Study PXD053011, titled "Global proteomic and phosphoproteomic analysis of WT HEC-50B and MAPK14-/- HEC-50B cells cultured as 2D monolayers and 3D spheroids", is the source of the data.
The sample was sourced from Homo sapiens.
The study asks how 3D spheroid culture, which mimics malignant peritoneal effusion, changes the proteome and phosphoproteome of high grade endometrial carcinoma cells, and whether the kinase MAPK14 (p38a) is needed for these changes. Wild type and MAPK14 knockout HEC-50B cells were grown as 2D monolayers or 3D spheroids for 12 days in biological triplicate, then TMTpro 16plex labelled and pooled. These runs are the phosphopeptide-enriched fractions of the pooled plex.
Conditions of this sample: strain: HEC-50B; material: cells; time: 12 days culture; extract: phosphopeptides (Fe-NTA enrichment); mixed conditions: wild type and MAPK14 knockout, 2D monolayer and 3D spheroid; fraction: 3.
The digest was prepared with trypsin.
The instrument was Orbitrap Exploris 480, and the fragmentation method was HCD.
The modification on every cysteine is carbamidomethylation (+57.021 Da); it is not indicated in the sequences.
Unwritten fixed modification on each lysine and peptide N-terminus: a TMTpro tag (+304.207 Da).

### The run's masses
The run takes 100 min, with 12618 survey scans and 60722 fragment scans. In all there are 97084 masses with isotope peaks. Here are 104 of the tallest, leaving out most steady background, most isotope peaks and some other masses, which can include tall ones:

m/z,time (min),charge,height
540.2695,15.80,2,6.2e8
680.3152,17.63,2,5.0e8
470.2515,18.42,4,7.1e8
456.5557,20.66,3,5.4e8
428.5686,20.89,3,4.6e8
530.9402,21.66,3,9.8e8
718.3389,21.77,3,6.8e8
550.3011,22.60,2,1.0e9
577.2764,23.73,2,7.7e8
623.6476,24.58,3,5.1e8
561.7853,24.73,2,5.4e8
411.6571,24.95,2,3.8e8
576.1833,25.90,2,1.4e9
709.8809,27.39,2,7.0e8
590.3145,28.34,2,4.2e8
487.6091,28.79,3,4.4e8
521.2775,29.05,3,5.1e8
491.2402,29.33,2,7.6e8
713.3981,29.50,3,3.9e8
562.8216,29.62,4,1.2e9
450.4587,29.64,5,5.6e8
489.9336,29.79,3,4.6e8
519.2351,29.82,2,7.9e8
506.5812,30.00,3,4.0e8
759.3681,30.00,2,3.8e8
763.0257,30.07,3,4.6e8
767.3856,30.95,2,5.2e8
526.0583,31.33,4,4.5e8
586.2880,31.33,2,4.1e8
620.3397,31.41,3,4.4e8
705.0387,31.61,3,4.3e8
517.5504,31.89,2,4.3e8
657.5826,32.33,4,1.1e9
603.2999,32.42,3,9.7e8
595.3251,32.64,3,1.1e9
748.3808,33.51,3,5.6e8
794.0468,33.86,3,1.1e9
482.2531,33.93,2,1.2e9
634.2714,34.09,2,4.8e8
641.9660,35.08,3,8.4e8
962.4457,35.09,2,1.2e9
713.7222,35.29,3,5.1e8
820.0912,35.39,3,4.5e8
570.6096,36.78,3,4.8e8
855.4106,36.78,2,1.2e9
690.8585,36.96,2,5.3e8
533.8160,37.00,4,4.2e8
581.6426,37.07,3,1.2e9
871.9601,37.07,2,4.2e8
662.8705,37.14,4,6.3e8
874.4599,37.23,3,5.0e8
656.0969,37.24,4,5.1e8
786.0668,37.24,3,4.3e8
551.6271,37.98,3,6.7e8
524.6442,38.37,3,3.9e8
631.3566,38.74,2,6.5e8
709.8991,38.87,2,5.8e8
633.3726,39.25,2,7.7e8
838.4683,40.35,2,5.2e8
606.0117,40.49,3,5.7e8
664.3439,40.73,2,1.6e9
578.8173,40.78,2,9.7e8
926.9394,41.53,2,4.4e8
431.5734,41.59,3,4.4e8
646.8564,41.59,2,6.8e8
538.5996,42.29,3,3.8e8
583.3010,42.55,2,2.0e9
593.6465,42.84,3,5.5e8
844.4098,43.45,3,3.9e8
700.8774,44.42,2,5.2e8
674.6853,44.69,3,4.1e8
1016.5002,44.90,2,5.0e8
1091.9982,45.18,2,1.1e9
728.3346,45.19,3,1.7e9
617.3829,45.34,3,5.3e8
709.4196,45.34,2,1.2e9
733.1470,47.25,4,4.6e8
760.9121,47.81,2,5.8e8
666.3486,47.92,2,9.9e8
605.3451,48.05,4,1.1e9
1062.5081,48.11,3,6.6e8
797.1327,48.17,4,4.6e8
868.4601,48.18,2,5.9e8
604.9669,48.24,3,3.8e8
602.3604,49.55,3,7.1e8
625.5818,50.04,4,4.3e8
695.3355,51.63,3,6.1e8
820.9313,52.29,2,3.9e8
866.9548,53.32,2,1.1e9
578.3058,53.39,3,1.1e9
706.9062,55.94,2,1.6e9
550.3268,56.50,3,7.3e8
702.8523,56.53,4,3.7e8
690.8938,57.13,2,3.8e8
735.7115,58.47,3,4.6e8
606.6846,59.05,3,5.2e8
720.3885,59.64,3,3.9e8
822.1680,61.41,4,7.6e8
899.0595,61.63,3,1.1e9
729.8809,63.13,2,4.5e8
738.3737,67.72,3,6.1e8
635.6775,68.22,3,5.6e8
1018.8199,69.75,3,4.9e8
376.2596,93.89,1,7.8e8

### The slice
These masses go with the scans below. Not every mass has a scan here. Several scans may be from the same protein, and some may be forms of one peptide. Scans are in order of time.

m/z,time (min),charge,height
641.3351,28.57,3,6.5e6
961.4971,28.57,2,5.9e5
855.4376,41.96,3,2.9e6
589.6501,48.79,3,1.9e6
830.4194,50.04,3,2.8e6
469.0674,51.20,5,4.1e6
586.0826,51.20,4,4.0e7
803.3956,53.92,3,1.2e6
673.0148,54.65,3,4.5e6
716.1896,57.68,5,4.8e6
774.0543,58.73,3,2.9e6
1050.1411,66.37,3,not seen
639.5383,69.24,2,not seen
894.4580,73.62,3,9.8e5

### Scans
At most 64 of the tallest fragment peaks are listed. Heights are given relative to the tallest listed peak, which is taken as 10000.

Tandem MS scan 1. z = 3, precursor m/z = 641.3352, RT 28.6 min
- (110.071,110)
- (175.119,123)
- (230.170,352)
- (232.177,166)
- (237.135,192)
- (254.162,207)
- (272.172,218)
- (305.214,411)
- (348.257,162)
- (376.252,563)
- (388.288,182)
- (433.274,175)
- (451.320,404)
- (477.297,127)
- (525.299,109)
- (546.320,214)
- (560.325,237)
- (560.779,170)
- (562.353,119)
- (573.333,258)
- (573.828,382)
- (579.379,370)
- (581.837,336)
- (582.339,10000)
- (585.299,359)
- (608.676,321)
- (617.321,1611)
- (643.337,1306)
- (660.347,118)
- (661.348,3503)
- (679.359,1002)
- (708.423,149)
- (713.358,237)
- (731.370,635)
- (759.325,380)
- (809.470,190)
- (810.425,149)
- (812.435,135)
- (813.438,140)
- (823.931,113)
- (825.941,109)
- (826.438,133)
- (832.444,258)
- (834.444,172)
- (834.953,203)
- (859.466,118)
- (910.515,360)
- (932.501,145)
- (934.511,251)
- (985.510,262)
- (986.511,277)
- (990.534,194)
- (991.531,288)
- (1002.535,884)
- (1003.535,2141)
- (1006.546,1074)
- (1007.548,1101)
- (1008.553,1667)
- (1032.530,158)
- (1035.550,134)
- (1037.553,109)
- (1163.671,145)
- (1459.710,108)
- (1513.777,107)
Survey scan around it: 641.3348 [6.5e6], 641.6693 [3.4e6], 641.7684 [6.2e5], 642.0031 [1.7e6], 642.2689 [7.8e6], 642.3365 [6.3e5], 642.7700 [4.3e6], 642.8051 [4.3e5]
Explained peaks: 451.320 y1 +K | 579.379 y2 +Q | 708.423 y3 +E | 809.470 y4 +T | 910.515 y5 +T | 1163.671 y7 +PR | 582.339 y7²⁺ | 376.252 b1 +A | 477.297 b2 +T | 759.325 b4 +S[+79.9663]D | 562.353 y2-NH3 | 525.299 y6-NH3²⁺ | 573.333 y7-H2O²⁺ | 573.828 y7-NH3²⁺ | 546.320 b3-H3PO4 | 661.348 b4-H3PO4 | 348.257 a1 | 608.676 precursor-H3PO4³⁺ | 254.162 int PR | 585.299 int PRTTE | 713.358 int PRTTEQ | 305.214 cleaved tag
First choice: ATS[+79.9663]DPRTTEQK 98%
Source protein: Exosome complex component 10 (EXOSC10, Q01780)

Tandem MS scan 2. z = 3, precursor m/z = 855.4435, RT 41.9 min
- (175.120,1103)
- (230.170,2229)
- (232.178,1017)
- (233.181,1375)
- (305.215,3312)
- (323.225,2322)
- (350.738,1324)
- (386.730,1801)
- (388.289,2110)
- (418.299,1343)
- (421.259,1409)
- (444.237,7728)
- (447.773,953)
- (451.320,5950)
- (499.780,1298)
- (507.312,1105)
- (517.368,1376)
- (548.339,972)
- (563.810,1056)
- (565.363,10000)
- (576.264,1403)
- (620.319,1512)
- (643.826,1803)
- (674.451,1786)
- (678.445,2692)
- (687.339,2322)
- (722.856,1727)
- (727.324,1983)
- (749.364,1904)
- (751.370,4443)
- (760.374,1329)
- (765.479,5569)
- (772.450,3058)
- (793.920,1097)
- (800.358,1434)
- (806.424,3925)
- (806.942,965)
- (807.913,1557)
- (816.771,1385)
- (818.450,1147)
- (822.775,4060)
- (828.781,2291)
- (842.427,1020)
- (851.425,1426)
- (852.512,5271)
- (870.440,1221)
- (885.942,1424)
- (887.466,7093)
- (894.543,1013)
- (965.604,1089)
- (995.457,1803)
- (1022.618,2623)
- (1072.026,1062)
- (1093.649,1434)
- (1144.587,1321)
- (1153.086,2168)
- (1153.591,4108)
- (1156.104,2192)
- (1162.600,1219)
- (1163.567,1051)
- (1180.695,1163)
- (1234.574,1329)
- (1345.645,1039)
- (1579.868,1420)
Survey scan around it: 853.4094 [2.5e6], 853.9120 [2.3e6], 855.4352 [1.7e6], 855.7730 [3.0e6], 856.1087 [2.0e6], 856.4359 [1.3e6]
Explained peaks: 451.320 y1 +K | 565.363 y2 +N | 678.445 y3 +I | 765.479 y4 +S | 852.512 y5 +S | 965.604 y6 +L | 1022.618 y7 +G | 1093.649 y8 +A | 1180.695 y9 +S | 1579.868 y13 | 995.457 y16²⁺ +ENS[+79.9663] | 818.450 b4 | 800.358 b12²⁺ | 548.339 y2-NH3 | 887.466 b5-H3PO4 | 444.237 b5-H3PO4²⁺ | 576.264 b7-H2O²⁺ | 643.826 b9-H3PO4²⁺ | 687.339 b10-H3PO4²⁺ | 727.324 b10-H2O²⁺ | 722.856 b11-H3PO4²⁺ | 751.370 b12-H3PO4²⁺ | 807.913 b13-H3PO4²⁺ | 851.425 b14-H3PO4²⁺ | 822.775 precursor-H3PO4³⁺ | 305.215 cleaved tag
First choice: NRENS[+79.9663]PSSQSAGLSSINK 90%
Source protein: Zinc finger protein 106 (ZNF106, Q9H2Y7)

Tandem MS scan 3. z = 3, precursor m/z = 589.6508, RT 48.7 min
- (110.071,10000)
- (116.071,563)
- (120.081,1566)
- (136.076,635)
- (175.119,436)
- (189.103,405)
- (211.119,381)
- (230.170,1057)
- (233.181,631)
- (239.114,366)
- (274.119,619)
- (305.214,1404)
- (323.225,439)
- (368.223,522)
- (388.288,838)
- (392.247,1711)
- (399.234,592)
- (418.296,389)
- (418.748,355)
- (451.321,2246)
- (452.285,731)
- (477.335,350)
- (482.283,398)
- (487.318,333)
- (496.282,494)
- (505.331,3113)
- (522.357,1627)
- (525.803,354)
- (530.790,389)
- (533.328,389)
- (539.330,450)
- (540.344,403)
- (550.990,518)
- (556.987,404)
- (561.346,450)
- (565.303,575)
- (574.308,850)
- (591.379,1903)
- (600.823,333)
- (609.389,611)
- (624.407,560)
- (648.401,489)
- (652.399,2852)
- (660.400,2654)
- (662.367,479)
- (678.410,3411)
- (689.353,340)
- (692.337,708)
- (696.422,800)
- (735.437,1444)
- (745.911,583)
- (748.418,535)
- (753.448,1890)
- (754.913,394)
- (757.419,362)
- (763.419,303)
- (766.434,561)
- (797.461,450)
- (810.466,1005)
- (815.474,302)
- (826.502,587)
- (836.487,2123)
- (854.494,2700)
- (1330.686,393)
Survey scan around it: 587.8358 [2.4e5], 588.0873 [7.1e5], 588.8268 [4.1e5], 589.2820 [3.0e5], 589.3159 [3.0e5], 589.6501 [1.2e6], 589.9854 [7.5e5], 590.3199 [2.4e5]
Explained peaks: 451.321 y1 +K | 522.357 y2 +A | 609.389 y3 +S | 392.247 b1 +S | 505.331 b2 +L | 652.399 b3 +F | 753.448 b4 +T | 854.494 b5 +T | 496.282 b6²⁺ +H | 591.379 y3-H2O | 678.410 y4-H3PO4 | 815.474 y5-H3PO4 | 487.318 b2-H2O | 735.437 b4-H2O | 836.487 b5-H2O | 530.790 b7-H3PO4²⁺ | 574.308 b8-H3PO4²⁺ | 477.335 a2 | 624.407 a3 | 826.502 a5 | 556.987 precursor-H3PO4³⁺ | 211.119 int TH-CO | 239.114 int TH | 110.071 imm H | 120.081 imm F | 305.214 cleaved tag
First choice: SLFTTHS[+79.9663]SAK 50% / SLFTTHSS[+79.9663]AK 45%
The fragments leave the site open.
Source protein: Replication termination factor 2 (RTF2, Q9BY42)

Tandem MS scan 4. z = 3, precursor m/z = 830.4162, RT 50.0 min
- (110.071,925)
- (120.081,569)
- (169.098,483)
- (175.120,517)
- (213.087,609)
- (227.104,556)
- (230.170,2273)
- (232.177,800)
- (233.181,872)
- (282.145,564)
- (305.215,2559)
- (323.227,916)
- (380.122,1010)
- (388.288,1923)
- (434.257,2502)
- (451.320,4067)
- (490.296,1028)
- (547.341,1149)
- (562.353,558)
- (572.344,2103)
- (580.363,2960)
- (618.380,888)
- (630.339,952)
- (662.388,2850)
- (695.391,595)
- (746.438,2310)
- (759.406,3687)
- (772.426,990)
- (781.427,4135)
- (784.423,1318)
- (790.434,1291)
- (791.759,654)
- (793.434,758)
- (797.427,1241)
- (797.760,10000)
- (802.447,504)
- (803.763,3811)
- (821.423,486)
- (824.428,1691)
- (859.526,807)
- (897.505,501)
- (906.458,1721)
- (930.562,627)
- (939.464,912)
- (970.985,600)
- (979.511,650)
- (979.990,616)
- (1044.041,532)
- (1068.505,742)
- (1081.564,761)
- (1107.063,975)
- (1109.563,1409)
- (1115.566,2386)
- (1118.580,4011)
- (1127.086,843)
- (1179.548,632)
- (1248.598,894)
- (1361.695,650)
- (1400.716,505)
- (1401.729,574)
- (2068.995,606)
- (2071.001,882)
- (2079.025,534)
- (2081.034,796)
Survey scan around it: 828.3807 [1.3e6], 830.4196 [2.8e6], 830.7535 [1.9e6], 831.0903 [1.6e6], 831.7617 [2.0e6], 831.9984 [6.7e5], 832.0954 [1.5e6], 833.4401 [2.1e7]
Explained peaks: 451.320 y1 +K | 580.363 y2 +E | 695.391 y3 +D | 824.428 y4 +E | 939.464 y5 +D | 1068.505 y6 +E | 434.257 b1 +E | 547.341 b2 +L | 618.380 b3 +A | 746.438 b4 +Q | 859.526 b5 +I | 930.562 b6 +A | 572.344 b8²⁺ +GR | 562.353 y2-H2O | 1248.598 y8-H3PO4 | 979.511 y15-H3PO4²⁺ | 662.388 b10-H3PO4²⁺ | 784.423 b12-H3PO4²⁺ | 906.458 b14-H3PO4²⁺ | 970.985 b15-H3PO4²⁺ | 797.760 precursor-H3PO4³⁺ | 305.215 cleaved tag
First choice: ELAQIAGRPT[+79.9663]EDEDEK 99%
Source protein: Protein phosphatase 1G (PPM1G, O15355)

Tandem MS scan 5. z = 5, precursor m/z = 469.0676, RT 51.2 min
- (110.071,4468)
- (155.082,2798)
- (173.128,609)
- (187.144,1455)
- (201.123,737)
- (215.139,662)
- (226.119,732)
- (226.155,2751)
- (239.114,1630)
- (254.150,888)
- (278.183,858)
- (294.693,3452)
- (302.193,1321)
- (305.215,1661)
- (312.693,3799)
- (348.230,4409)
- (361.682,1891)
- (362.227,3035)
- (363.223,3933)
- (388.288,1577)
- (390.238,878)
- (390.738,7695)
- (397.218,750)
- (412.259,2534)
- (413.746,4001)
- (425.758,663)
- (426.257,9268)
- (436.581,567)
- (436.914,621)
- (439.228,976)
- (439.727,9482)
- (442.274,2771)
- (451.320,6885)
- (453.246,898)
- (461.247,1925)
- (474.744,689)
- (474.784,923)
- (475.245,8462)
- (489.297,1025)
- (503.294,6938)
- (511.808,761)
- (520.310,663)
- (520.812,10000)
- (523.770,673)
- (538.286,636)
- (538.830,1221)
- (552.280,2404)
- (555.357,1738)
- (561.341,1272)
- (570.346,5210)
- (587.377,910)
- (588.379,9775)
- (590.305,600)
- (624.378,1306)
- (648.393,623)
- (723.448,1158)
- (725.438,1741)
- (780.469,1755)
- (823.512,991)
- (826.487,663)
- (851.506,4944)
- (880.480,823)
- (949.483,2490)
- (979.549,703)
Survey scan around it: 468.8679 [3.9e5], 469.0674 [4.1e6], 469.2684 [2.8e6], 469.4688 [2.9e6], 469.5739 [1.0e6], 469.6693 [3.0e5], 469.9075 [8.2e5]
Explained peaks: 451.320 y1 +K | 588.379 y2 +H | 294.693 y2²⁺ | 725.438 y3 +H | 363.223 y3²⁺ | 826.487 y4 +T | 413.746 y4²⁺ | 520.812 y6²⁺ +TI | 570.346 y7²⁺ +V | 648.393 y9²⁺ +GV | 442.274 b1 +H | 555.357 b2 +L | 278.183 b2²⁺ | 361.682 b3²⁺ +S[+79.9663] | 439.727 b5²⁺ +VG | 949.483 b6 +A | 475.245 b6²⁺ | 523.770 b7²⁺ +P | 552.280 b8²⁺ +G | 511.808 y6-H2O²⁺ | 561.341 y7-H2O²⁺ | 624.378 b3-H3PO4 | 312.693 b3-H3PO4²⁺ | 723.448 b4-H3PO4 | 362.227 b4-H3PO4²⁺ | 780.469 b5-H3PO4 | 390.738 b5-H3PO4²⁺ | 851.506 b6-H3PO4 | 426.257 b6-H3PO4²⁺ | 474.784 b7-H3PO4²⁺ | 503.294 b8-H3PO4²⁺ | 155.082 int PG | 173.128 int VT-CO | 187.144 int TI-CO | 201.123 int VT | 215.139 int TI | 226.119 int GAP | 239.114 int TH | 254.150 int PGV | 453.246 int TITH | 110.071 imm H | 305.215 cleaved tag
First choice: HLS[+79.9663]VGAPGVVTITHHK 99%
Source protein: Oxysterol-binding protein-related protein 10 (OSBPL10, Q9BXB5)

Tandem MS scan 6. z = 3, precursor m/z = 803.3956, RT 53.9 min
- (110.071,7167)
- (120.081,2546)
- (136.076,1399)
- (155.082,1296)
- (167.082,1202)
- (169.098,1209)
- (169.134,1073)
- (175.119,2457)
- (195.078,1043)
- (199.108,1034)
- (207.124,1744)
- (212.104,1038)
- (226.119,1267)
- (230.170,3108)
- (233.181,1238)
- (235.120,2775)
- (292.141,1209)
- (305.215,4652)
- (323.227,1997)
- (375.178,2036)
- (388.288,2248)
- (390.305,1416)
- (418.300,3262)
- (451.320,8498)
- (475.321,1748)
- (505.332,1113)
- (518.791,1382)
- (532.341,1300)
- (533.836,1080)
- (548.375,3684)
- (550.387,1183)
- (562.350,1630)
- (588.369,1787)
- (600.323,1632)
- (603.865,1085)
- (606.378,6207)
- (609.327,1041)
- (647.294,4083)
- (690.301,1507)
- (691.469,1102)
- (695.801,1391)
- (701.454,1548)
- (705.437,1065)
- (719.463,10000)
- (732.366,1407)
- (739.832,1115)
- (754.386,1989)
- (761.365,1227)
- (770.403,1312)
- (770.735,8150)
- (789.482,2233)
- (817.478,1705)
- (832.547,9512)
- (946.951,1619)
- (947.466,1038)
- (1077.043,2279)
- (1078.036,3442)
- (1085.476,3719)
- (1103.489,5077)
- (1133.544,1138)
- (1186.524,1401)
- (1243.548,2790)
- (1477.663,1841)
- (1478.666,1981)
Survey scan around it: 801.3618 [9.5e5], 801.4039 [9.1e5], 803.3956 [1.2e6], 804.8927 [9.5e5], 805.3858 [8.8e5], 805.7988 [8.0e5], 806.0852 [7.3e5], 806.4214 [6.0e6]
Explained peaks: 175.119 y1 +R | 647.294 y5 | 1103.489 y10 | 505.332 b2 +SL | 606.378 b3 +T | 719.463 b4 +L | 832.547 b5 +L | 533.836 b7²⁺ +PH | 562.350 b8²⁺ +G | 1085.476 y10-H2O | 1186.524 y11-H3PO4 | 1243.548 y12-H3PO4 | 1477.663 y14-H3PO4 | 588.369 b3-H2O | 701.454 b4-H2O | 603.865 b9-H3PO4²⁺ | 691.469 a4 | 770.403 precursor-H3PO4³⁺ | 207.124 int PH-CO | 212.104 int PN | 235.120 int PH | 292.141 int PHG | 110.071 imm H | 305.215 cleaved tag | 770.735 precursor-H3PO4³⁺ M+1 | 1478.666 y14-H3PO4 M+1
First choice: SLTLLPHGT[+79.9663]PNSASPCSQR selected as M+1 85% / SLTLLPHGTPNSAS[+79.9663]PCSQR selected as M+1 10%
The fragments leave the site open.
Source protein: Oxysterol-binding protein-related protein 10 (OSBPL10, Q9BXB5)

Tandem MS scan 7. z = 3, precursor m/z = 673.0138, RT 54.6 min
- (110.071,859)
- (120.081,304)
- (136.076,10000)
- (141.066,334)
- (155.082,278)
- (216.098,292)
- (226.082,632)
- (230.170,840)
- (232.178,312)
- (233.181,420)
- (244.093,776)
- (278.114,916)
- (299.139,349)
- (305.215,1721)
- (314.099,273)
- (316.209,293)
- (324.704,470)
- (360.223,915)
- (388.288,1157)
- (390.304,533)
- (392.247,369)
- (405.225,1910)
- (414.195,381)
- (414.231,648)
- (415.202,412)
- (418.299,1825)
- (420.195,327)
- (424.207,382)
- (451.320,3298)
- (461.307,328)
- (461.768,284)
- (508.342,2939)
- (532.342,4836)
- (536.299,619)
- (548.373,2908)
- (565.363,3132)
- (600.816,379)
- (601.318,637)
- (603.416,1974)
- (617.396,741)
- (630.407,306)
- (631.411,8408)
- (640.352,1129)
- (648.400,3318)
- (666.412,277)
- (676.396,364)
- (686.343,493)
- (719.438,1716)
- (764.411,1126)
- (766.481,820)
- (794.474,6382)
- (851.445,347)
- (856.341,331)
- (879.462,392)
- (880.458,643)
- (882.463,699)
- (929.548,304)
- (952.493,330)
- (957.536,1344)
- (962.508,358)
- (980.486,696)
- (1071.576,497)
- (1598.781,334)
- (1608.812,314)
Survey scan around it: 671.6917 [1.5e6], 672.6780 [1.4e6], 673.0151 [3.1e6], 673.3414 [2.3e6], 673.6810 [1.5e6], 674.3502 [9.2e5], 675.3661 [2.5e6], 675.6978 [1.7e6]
Explained peaks: 451.320 y1 +K | 508.342 y2 +G | 565.363 y3 +G | 418.299 b1 +I | 532.342 b2 +N | 631.411 b3 +V | 794.474 b4 +Y | 957.536 b5 +Y | 1071.576 b6 +N | 648.400 y4-H3PO4 | 324.704 y4-H3PO4²⁺ | 719.438 y5-H3PO4 | 360.223 y5-H3PO4²⁺ | 390.304 a1 | 603.416 a3 | 766.481 a4 | 929.548 a5 | 640.352 precursor-H3PO4³⁺ | 216.098 int NE-CO | 226.082 int NE-H2O | 244.093 int NE | 278.114 int YN | 136.076 imm Y | 305.215 cleaved tag
First choice: INVYYNEAT[+79.9663]GGK 99%
Source protein: Tubulin beta-4B chain (TUBB4B, P68371)

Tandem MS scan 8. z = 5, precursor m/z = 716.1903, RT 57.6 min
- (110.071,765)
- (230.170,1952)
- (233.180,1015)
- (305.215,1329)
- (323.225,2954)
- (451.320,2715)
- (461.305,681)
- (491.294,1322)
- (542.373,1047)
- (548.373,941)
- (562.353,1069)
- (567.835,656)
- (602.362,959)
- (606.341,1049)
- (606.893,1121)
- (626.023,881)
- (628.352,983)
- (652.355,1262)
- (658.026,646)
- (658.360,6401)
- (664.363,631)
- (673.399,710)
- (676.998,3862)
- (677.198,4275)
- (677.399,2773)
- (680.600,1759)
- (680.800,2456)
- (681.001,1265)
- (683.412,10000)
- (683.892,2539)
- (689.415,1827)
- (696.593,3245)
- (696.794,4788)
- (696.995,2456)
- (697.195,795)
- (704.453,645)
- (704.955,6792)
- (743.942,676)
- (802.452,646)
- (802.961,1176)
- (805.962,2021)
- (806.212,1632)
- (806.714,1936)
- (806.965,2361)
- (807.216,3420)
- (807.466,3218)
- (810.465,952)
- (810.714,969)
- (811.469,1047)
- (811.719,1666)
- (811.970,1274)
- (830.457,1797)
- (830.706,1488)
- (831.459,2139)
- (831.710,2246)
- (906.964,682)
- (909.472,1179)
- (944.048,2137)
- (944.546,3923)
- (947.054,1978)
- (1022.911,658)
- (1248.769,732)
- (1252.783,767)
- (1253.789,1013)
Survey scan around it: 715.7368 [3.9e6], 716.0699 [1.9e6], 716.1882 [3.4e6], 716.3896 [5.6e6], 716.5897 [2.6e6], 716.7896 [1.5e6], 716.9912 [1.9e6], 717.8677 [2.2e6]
Explained peaks: -
First choice: no confident match

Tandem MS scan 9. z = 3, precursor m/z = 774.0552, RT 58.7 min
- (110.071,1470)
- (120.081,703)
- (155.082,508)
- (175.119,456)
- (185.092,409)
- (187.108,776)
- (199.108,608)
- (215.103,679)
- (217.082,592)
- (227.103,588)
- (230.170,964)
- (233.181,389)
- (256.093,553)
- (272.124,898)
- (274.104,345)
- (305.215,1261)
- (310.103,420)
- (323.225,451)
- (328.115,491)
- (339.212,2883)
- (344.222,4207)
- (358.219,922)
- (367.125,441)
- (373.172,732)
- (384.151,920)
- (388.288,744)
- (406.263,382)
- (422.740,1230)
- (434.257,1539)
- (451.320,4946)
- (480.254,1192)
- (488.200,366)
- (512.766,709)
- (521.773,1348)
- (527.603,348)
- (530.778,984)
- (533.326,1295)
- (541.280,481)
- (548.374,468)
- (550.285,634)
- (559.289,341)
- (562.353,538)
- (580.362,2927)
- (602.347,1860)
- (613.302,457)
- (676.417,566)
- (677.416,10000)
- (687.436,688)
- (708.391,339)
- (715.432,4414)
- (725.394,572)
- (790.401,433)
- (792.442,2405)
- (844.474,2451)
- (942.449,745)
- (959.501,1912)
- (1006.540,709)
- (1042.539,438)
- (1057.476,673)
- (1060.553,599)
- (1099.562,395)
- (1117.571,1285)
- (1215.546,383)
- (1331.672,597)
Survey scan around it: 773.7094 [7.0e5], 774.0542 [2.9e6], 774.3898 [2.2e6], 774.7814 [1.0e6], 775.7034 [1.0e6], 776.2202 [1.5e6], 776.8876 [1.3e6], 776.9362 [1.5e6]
Explained peaks: 451.320 y1 +K | 580.362 y2 +E | 677.416 y3 +P | 339.212 y3²⁺ | 792.442 y4 +D | 1006.540 y6 +DV | 434.257 b1 +E | 533.326 b2 +V | 942.449 b5 +S[+79.9663]IE | 1057.476 b6 +D | 1215.546 b8 +TG | 562.353 y2-H2O | 602.347 b3-H3PO4 | 715.432 b4-H3PO4 | 844.474 b5-H3PO4 | 959.501 b6-H3PO4 | 1060.553 b7-H3PO4 | 1117.571 b8-H3PO4 | 1331.672 b10-H3PO4 | 406.263 a1 | 187.108 int VD-CO | 199.108 int PE-CO | 215.103 int VD | 217.082 int DT | 227.103 int PE | 256.093 int DTG-H2O | 272.124 int GVD | 274.104 int DTG | 373.172 int DTGV | 305.215 cleaved tag
First choice: EVS[+79.9663]IEDTGVDVDPEK 99%
Source protein: Cytoskeleton-associated protein 2 (CKAP2, Q8WWK9)

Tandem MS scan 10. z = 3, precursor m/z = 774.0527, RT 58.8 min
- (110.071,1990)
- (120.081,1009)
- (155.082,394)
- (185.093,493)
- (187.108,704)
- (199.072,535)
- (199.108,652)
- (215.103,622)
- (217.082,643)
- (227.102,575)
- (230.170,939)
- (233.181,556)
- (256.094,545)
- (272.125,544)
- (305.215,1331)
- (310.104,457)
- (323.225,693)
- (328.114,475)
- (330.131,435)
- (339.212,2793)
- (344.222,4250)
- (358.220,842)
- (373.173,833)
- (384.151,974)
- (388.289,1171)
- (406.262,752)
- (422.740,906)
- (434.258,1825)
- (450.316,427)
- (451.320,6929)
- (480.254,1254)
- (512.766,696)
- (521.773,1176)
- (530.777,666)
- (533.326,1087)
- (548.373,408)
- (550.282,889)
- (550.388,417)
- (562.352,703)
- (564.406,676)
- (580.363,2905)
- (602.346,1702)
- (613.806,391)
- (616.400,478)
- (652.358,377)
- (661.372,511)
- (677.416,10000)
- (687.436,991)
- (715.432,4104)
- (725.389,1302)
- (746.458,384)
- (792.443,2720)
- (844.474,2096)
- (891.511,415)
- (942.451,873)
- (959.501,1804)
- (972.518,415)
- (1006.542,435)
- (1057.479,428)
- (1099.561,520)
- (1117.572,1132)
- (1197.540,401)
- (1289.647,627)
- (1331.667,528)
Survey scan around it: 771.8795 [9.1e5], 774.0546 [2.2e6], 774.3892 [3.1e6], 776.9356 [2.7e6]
Same precursor as scan 9 and at about the same time. The peaks in common include scan 9's b5, b6, y1, y2, y3, y3²⁺, y4 and y6.
Explained peaks: 451.320 y1 +K | 580.363 y2 +E | 677.416 y3 +P | 339.212 y3²⁺ | 792.443 y4 +D | 891.511 y5 +V | 1006.542 y6 +D | 434.258 b1 +E | 533.326 b2 +V | 942.451 b5 +S[+79.9663]IE | 1057.479 b6 +D | 562.352 y2-H2O | 602.346 b3-H3PO4 | 715.432 b4-H3PO4 | 844.474 b5-H3PO4 | 959.501 b6-H3PO4 | 1117.572 b8-H3PO4 | 1197.540 b8-H2O | 1331.667 b10-H3PO4 | 406.262 a1 | 187.108 int VD-CO | 199.072 int DT-H2O | 199.108 int PE-CO | 215.103 int VD | 217.082 int DT | 227.102 int PE | 272.125 int GVD | 330.131 int DVD | 373.173 int DTGV | 305.215 cleaved tag
First choice: EVS[+79.9663]IEDTGVDVDPEK 99%
Source protein: Cytoskeleton-associated protein 2 (CKAP2, Q8WWK9)

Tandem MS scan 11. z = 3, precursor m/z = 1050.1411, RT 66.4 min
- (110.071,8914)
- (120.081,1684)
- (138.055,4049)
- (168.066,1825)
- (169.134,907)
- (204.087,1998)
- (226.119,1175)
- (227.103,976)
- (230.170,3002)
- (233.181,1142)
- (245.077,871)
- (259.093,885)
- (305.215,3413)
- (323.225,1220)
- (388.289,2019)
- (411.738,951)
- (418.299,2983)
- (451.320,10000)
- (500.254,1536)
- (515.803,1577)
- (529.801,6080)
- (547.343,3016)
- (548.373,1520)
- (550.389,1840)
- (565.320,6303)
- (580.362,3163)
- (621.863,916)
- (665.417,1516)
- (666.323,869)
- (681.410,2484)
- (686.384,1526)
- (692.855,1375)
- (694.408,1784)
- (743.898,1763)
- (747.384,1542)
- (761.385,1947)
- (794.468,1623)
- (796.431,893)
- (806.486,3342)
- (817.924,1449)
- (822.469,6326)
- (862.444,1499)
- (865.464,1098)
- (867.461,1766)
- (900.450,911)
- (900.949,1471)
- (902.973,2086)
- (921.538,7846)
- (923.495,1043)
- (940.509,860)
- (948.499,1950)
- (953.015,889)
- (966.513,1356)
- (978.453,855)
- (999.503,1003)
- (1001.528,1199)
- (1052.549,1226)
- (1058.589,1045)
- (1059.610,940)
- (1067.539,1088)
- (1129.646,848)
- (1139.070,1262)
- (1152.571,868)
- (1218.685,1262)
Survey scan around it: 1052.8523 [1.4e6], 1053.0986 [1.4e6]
Explained peaks: 451.320 y1 +K | 580.362 y2 +E | 681.410 y3 +T | 796.431 y4 +D | 418.299 b1 +I | 547.343 b2 +E | 694.408 b3 +F | 822.469 b4 +Q | 921.538 b5 +V | 1058.589 b6 +H | 529.801 b6²⁺ | 565.320 b7²⁺ +A | 621.863 b8²⁺ +L | 686.384 b9²⁺ +E | 743.898 b10²⁺ +D | 865.464 y5-H3PO4 | 966.513 y6-H3PO4 | 1152.571 y8-H3PO4 | 900.450 b13-H3PO4²⁺ | 245.077 int ED | 110.071 imm H | 120.081 imm F | 305.215 cleaved tag | 900.949 b13-H3PO4²⁺ M+1
First choice: IEFQVHALEDES[+79.9663]DGETS[+79.9663]DTEK selected as M+1 90% / IEFQVHALEDES[+79.9663]DGET[+79.9663]SDTEK selected as M+1 5%
The fragments leave the site open.
Source protein: Zinc finger protein 106 (ZNF106, Q9H2Y7)

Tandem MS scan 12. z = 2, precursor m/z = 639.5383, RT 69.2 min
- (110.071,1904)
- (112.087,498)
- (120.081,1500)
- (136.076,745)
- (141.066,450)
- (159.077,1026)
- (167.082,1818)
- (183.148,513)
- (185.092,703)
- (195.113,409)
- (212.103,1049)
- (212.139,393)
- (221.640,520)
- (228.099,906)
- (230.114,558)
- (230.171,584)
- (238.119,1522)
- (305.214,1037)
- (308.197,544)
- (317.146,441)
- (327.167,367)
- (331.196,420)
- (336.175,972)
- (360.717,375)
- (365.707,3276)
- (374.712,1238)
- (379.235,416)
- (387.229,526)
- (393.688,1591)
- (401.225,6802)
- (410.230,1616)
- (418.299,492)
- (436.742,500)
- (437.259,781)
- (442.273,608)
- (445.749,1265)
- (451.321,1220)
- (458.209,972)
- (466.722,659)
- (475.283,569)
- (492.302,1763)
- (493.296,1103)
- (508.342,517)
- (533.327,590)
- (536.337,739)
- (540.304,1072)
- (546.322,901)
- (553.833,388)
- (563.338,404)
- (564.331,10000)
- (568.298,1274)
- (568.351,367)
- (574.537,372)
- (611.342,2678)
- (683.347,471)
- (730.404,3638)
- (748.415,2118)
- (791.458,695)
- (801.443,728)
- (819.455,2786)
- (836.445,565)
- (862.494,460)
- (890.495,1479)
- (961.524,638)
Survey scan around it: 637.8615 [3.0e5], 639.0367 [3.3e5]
Explained peaks: -
First choice: unidentified

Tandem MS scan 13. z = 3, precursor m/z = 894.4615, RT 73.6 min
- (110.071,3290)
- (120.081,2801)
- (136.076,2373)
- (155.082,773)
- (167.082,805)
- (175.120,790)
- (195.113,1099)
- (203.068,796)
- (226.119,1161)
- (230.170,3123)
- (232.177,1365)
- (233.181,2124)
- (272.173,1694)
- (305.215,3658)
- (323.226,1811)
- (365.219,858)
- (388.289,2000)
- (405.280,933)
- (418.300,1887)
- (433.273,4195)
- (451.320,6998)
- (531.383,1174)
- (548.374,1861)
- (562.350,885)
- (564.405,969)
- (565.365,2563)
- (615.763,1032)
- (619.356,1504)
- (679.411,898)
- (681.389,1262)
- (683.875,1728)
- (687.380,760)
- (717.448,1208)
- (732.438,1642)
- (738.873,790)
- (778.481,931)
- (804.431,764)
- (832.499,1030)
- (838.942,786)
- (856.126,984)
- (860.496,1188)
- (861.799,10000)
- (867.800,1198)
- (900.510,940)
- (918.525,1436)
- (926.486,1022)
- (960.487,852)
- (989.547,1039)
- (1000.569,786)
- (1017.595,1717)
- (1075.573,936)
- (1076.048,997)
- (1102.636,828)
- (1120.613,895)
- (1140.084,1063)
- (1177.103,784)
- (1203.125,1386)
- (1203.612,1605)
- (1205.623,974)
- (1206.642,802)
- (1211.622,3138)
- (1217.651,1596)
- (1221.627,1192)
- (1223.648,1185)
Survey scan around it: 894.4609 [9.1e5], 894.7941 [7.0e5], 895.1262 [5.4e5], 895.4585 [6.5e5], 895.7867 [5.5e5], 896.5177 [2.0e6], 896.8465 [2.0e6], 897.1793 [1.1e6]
Explained peaks: 451.320 y1 +K | 565.365 y2 +N | 778.481 y4 +NV | 433.273 b1 +Q | 619.356 b2 +W | 732.438 b3 +L | 860.496 b4 +Q | 989.547 b5 +E | 1102.636 b6 +I | 1217.651 b7 +D | 687.380 b8²⁺ +R | 804.431 b10²⁺ +YA | 683.875 y9-H3PO4²⁺ | 926.486 y13-H3PO4²⁺ | 838.942 b11-H3PO4²⁺ | 960.487 b13-H3PO4²⁺ | 405.280 a1 | 832.499 a4 | 861.799 precursor-H3PO4³⁺ | 136.076 imm Y | 305.215 cleaved tag
First choice: QWLQEIDRYAS[+79.9663]ENVNK 99%
Source protein: Ras-related protein Rab-1A (RAB1A, P62820) (or a close relative)

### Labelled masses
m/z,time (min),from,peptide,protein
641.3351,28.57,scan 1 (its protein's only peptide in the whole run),ATS[+79.9663]DPRTTEQK,EXOSC10 (rests on one peptide)
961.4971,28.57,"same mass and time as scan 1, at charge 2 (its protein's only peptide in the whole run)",ATS[+79.9663]DPRTTEQK,EXOSC10 (rests on one peptide)
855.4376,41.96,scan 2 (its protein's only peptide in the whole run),NRENS[+79.9663]PSSQSAGLSSINK,ZNF106 (rests on one peptide)
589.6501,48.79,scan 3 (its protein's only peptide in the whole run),SLFTTHS[+79.9663]SAK (site uncertain),RTF2 (rests on one peptide)
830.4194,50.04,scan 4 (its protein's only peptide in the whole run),ELAQIAGRPT[+79.9663]EDEDEK,PPM1G (rests on one peptide)
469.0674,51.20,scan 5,HLS[+79.9663]VGAPGVVTITHHK,OSBPL10
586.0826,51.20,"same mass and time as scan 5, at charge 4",HLS[+79.9663]VGAPGVVTITHHK,OSBPL10
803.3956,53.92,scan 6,SLTLLPHGT[+79.9663]PNSASPCSQR selected as M+1 (site uncertain),OSBPL10
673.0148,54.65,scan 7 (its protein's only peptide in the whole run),INVYYNEAT[+79.9663]GGK,TUBB4B (rests on one peptide)
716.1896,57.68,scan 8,unassigned,-
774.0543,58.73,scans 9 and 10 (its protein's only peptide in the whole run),EVS[+79.9663]IEDTGVDVDPEK,CKAP2 (rests on one peptide)
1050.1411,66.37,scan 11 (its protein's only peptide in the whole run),IEFQVHALEDES[+79.9663]DGETS[+79.9663]DTEK selected as M+1 (site uncertain),ZNF106 (rests on one peptide)
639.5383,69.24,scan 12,unassigned,-
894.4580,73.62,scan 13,QWLQEIDRYAS[+79.9663]ENVNK,RAB1A (or a close relative)

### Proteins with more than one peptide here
- Scans 2 and 11: 2 peptides of Zinc finger protein 106 (ZNF106, Q9H2Y7). These scans cover residues 579-599 and 1275-1292 of its 1883 residues.
- Scans 5 and 6: 2 peptides of Oxysterol-binding protein-related protein 10 (OSBPL10, Q9BXB5). These scans cover residues 188-222 of its 764 residues.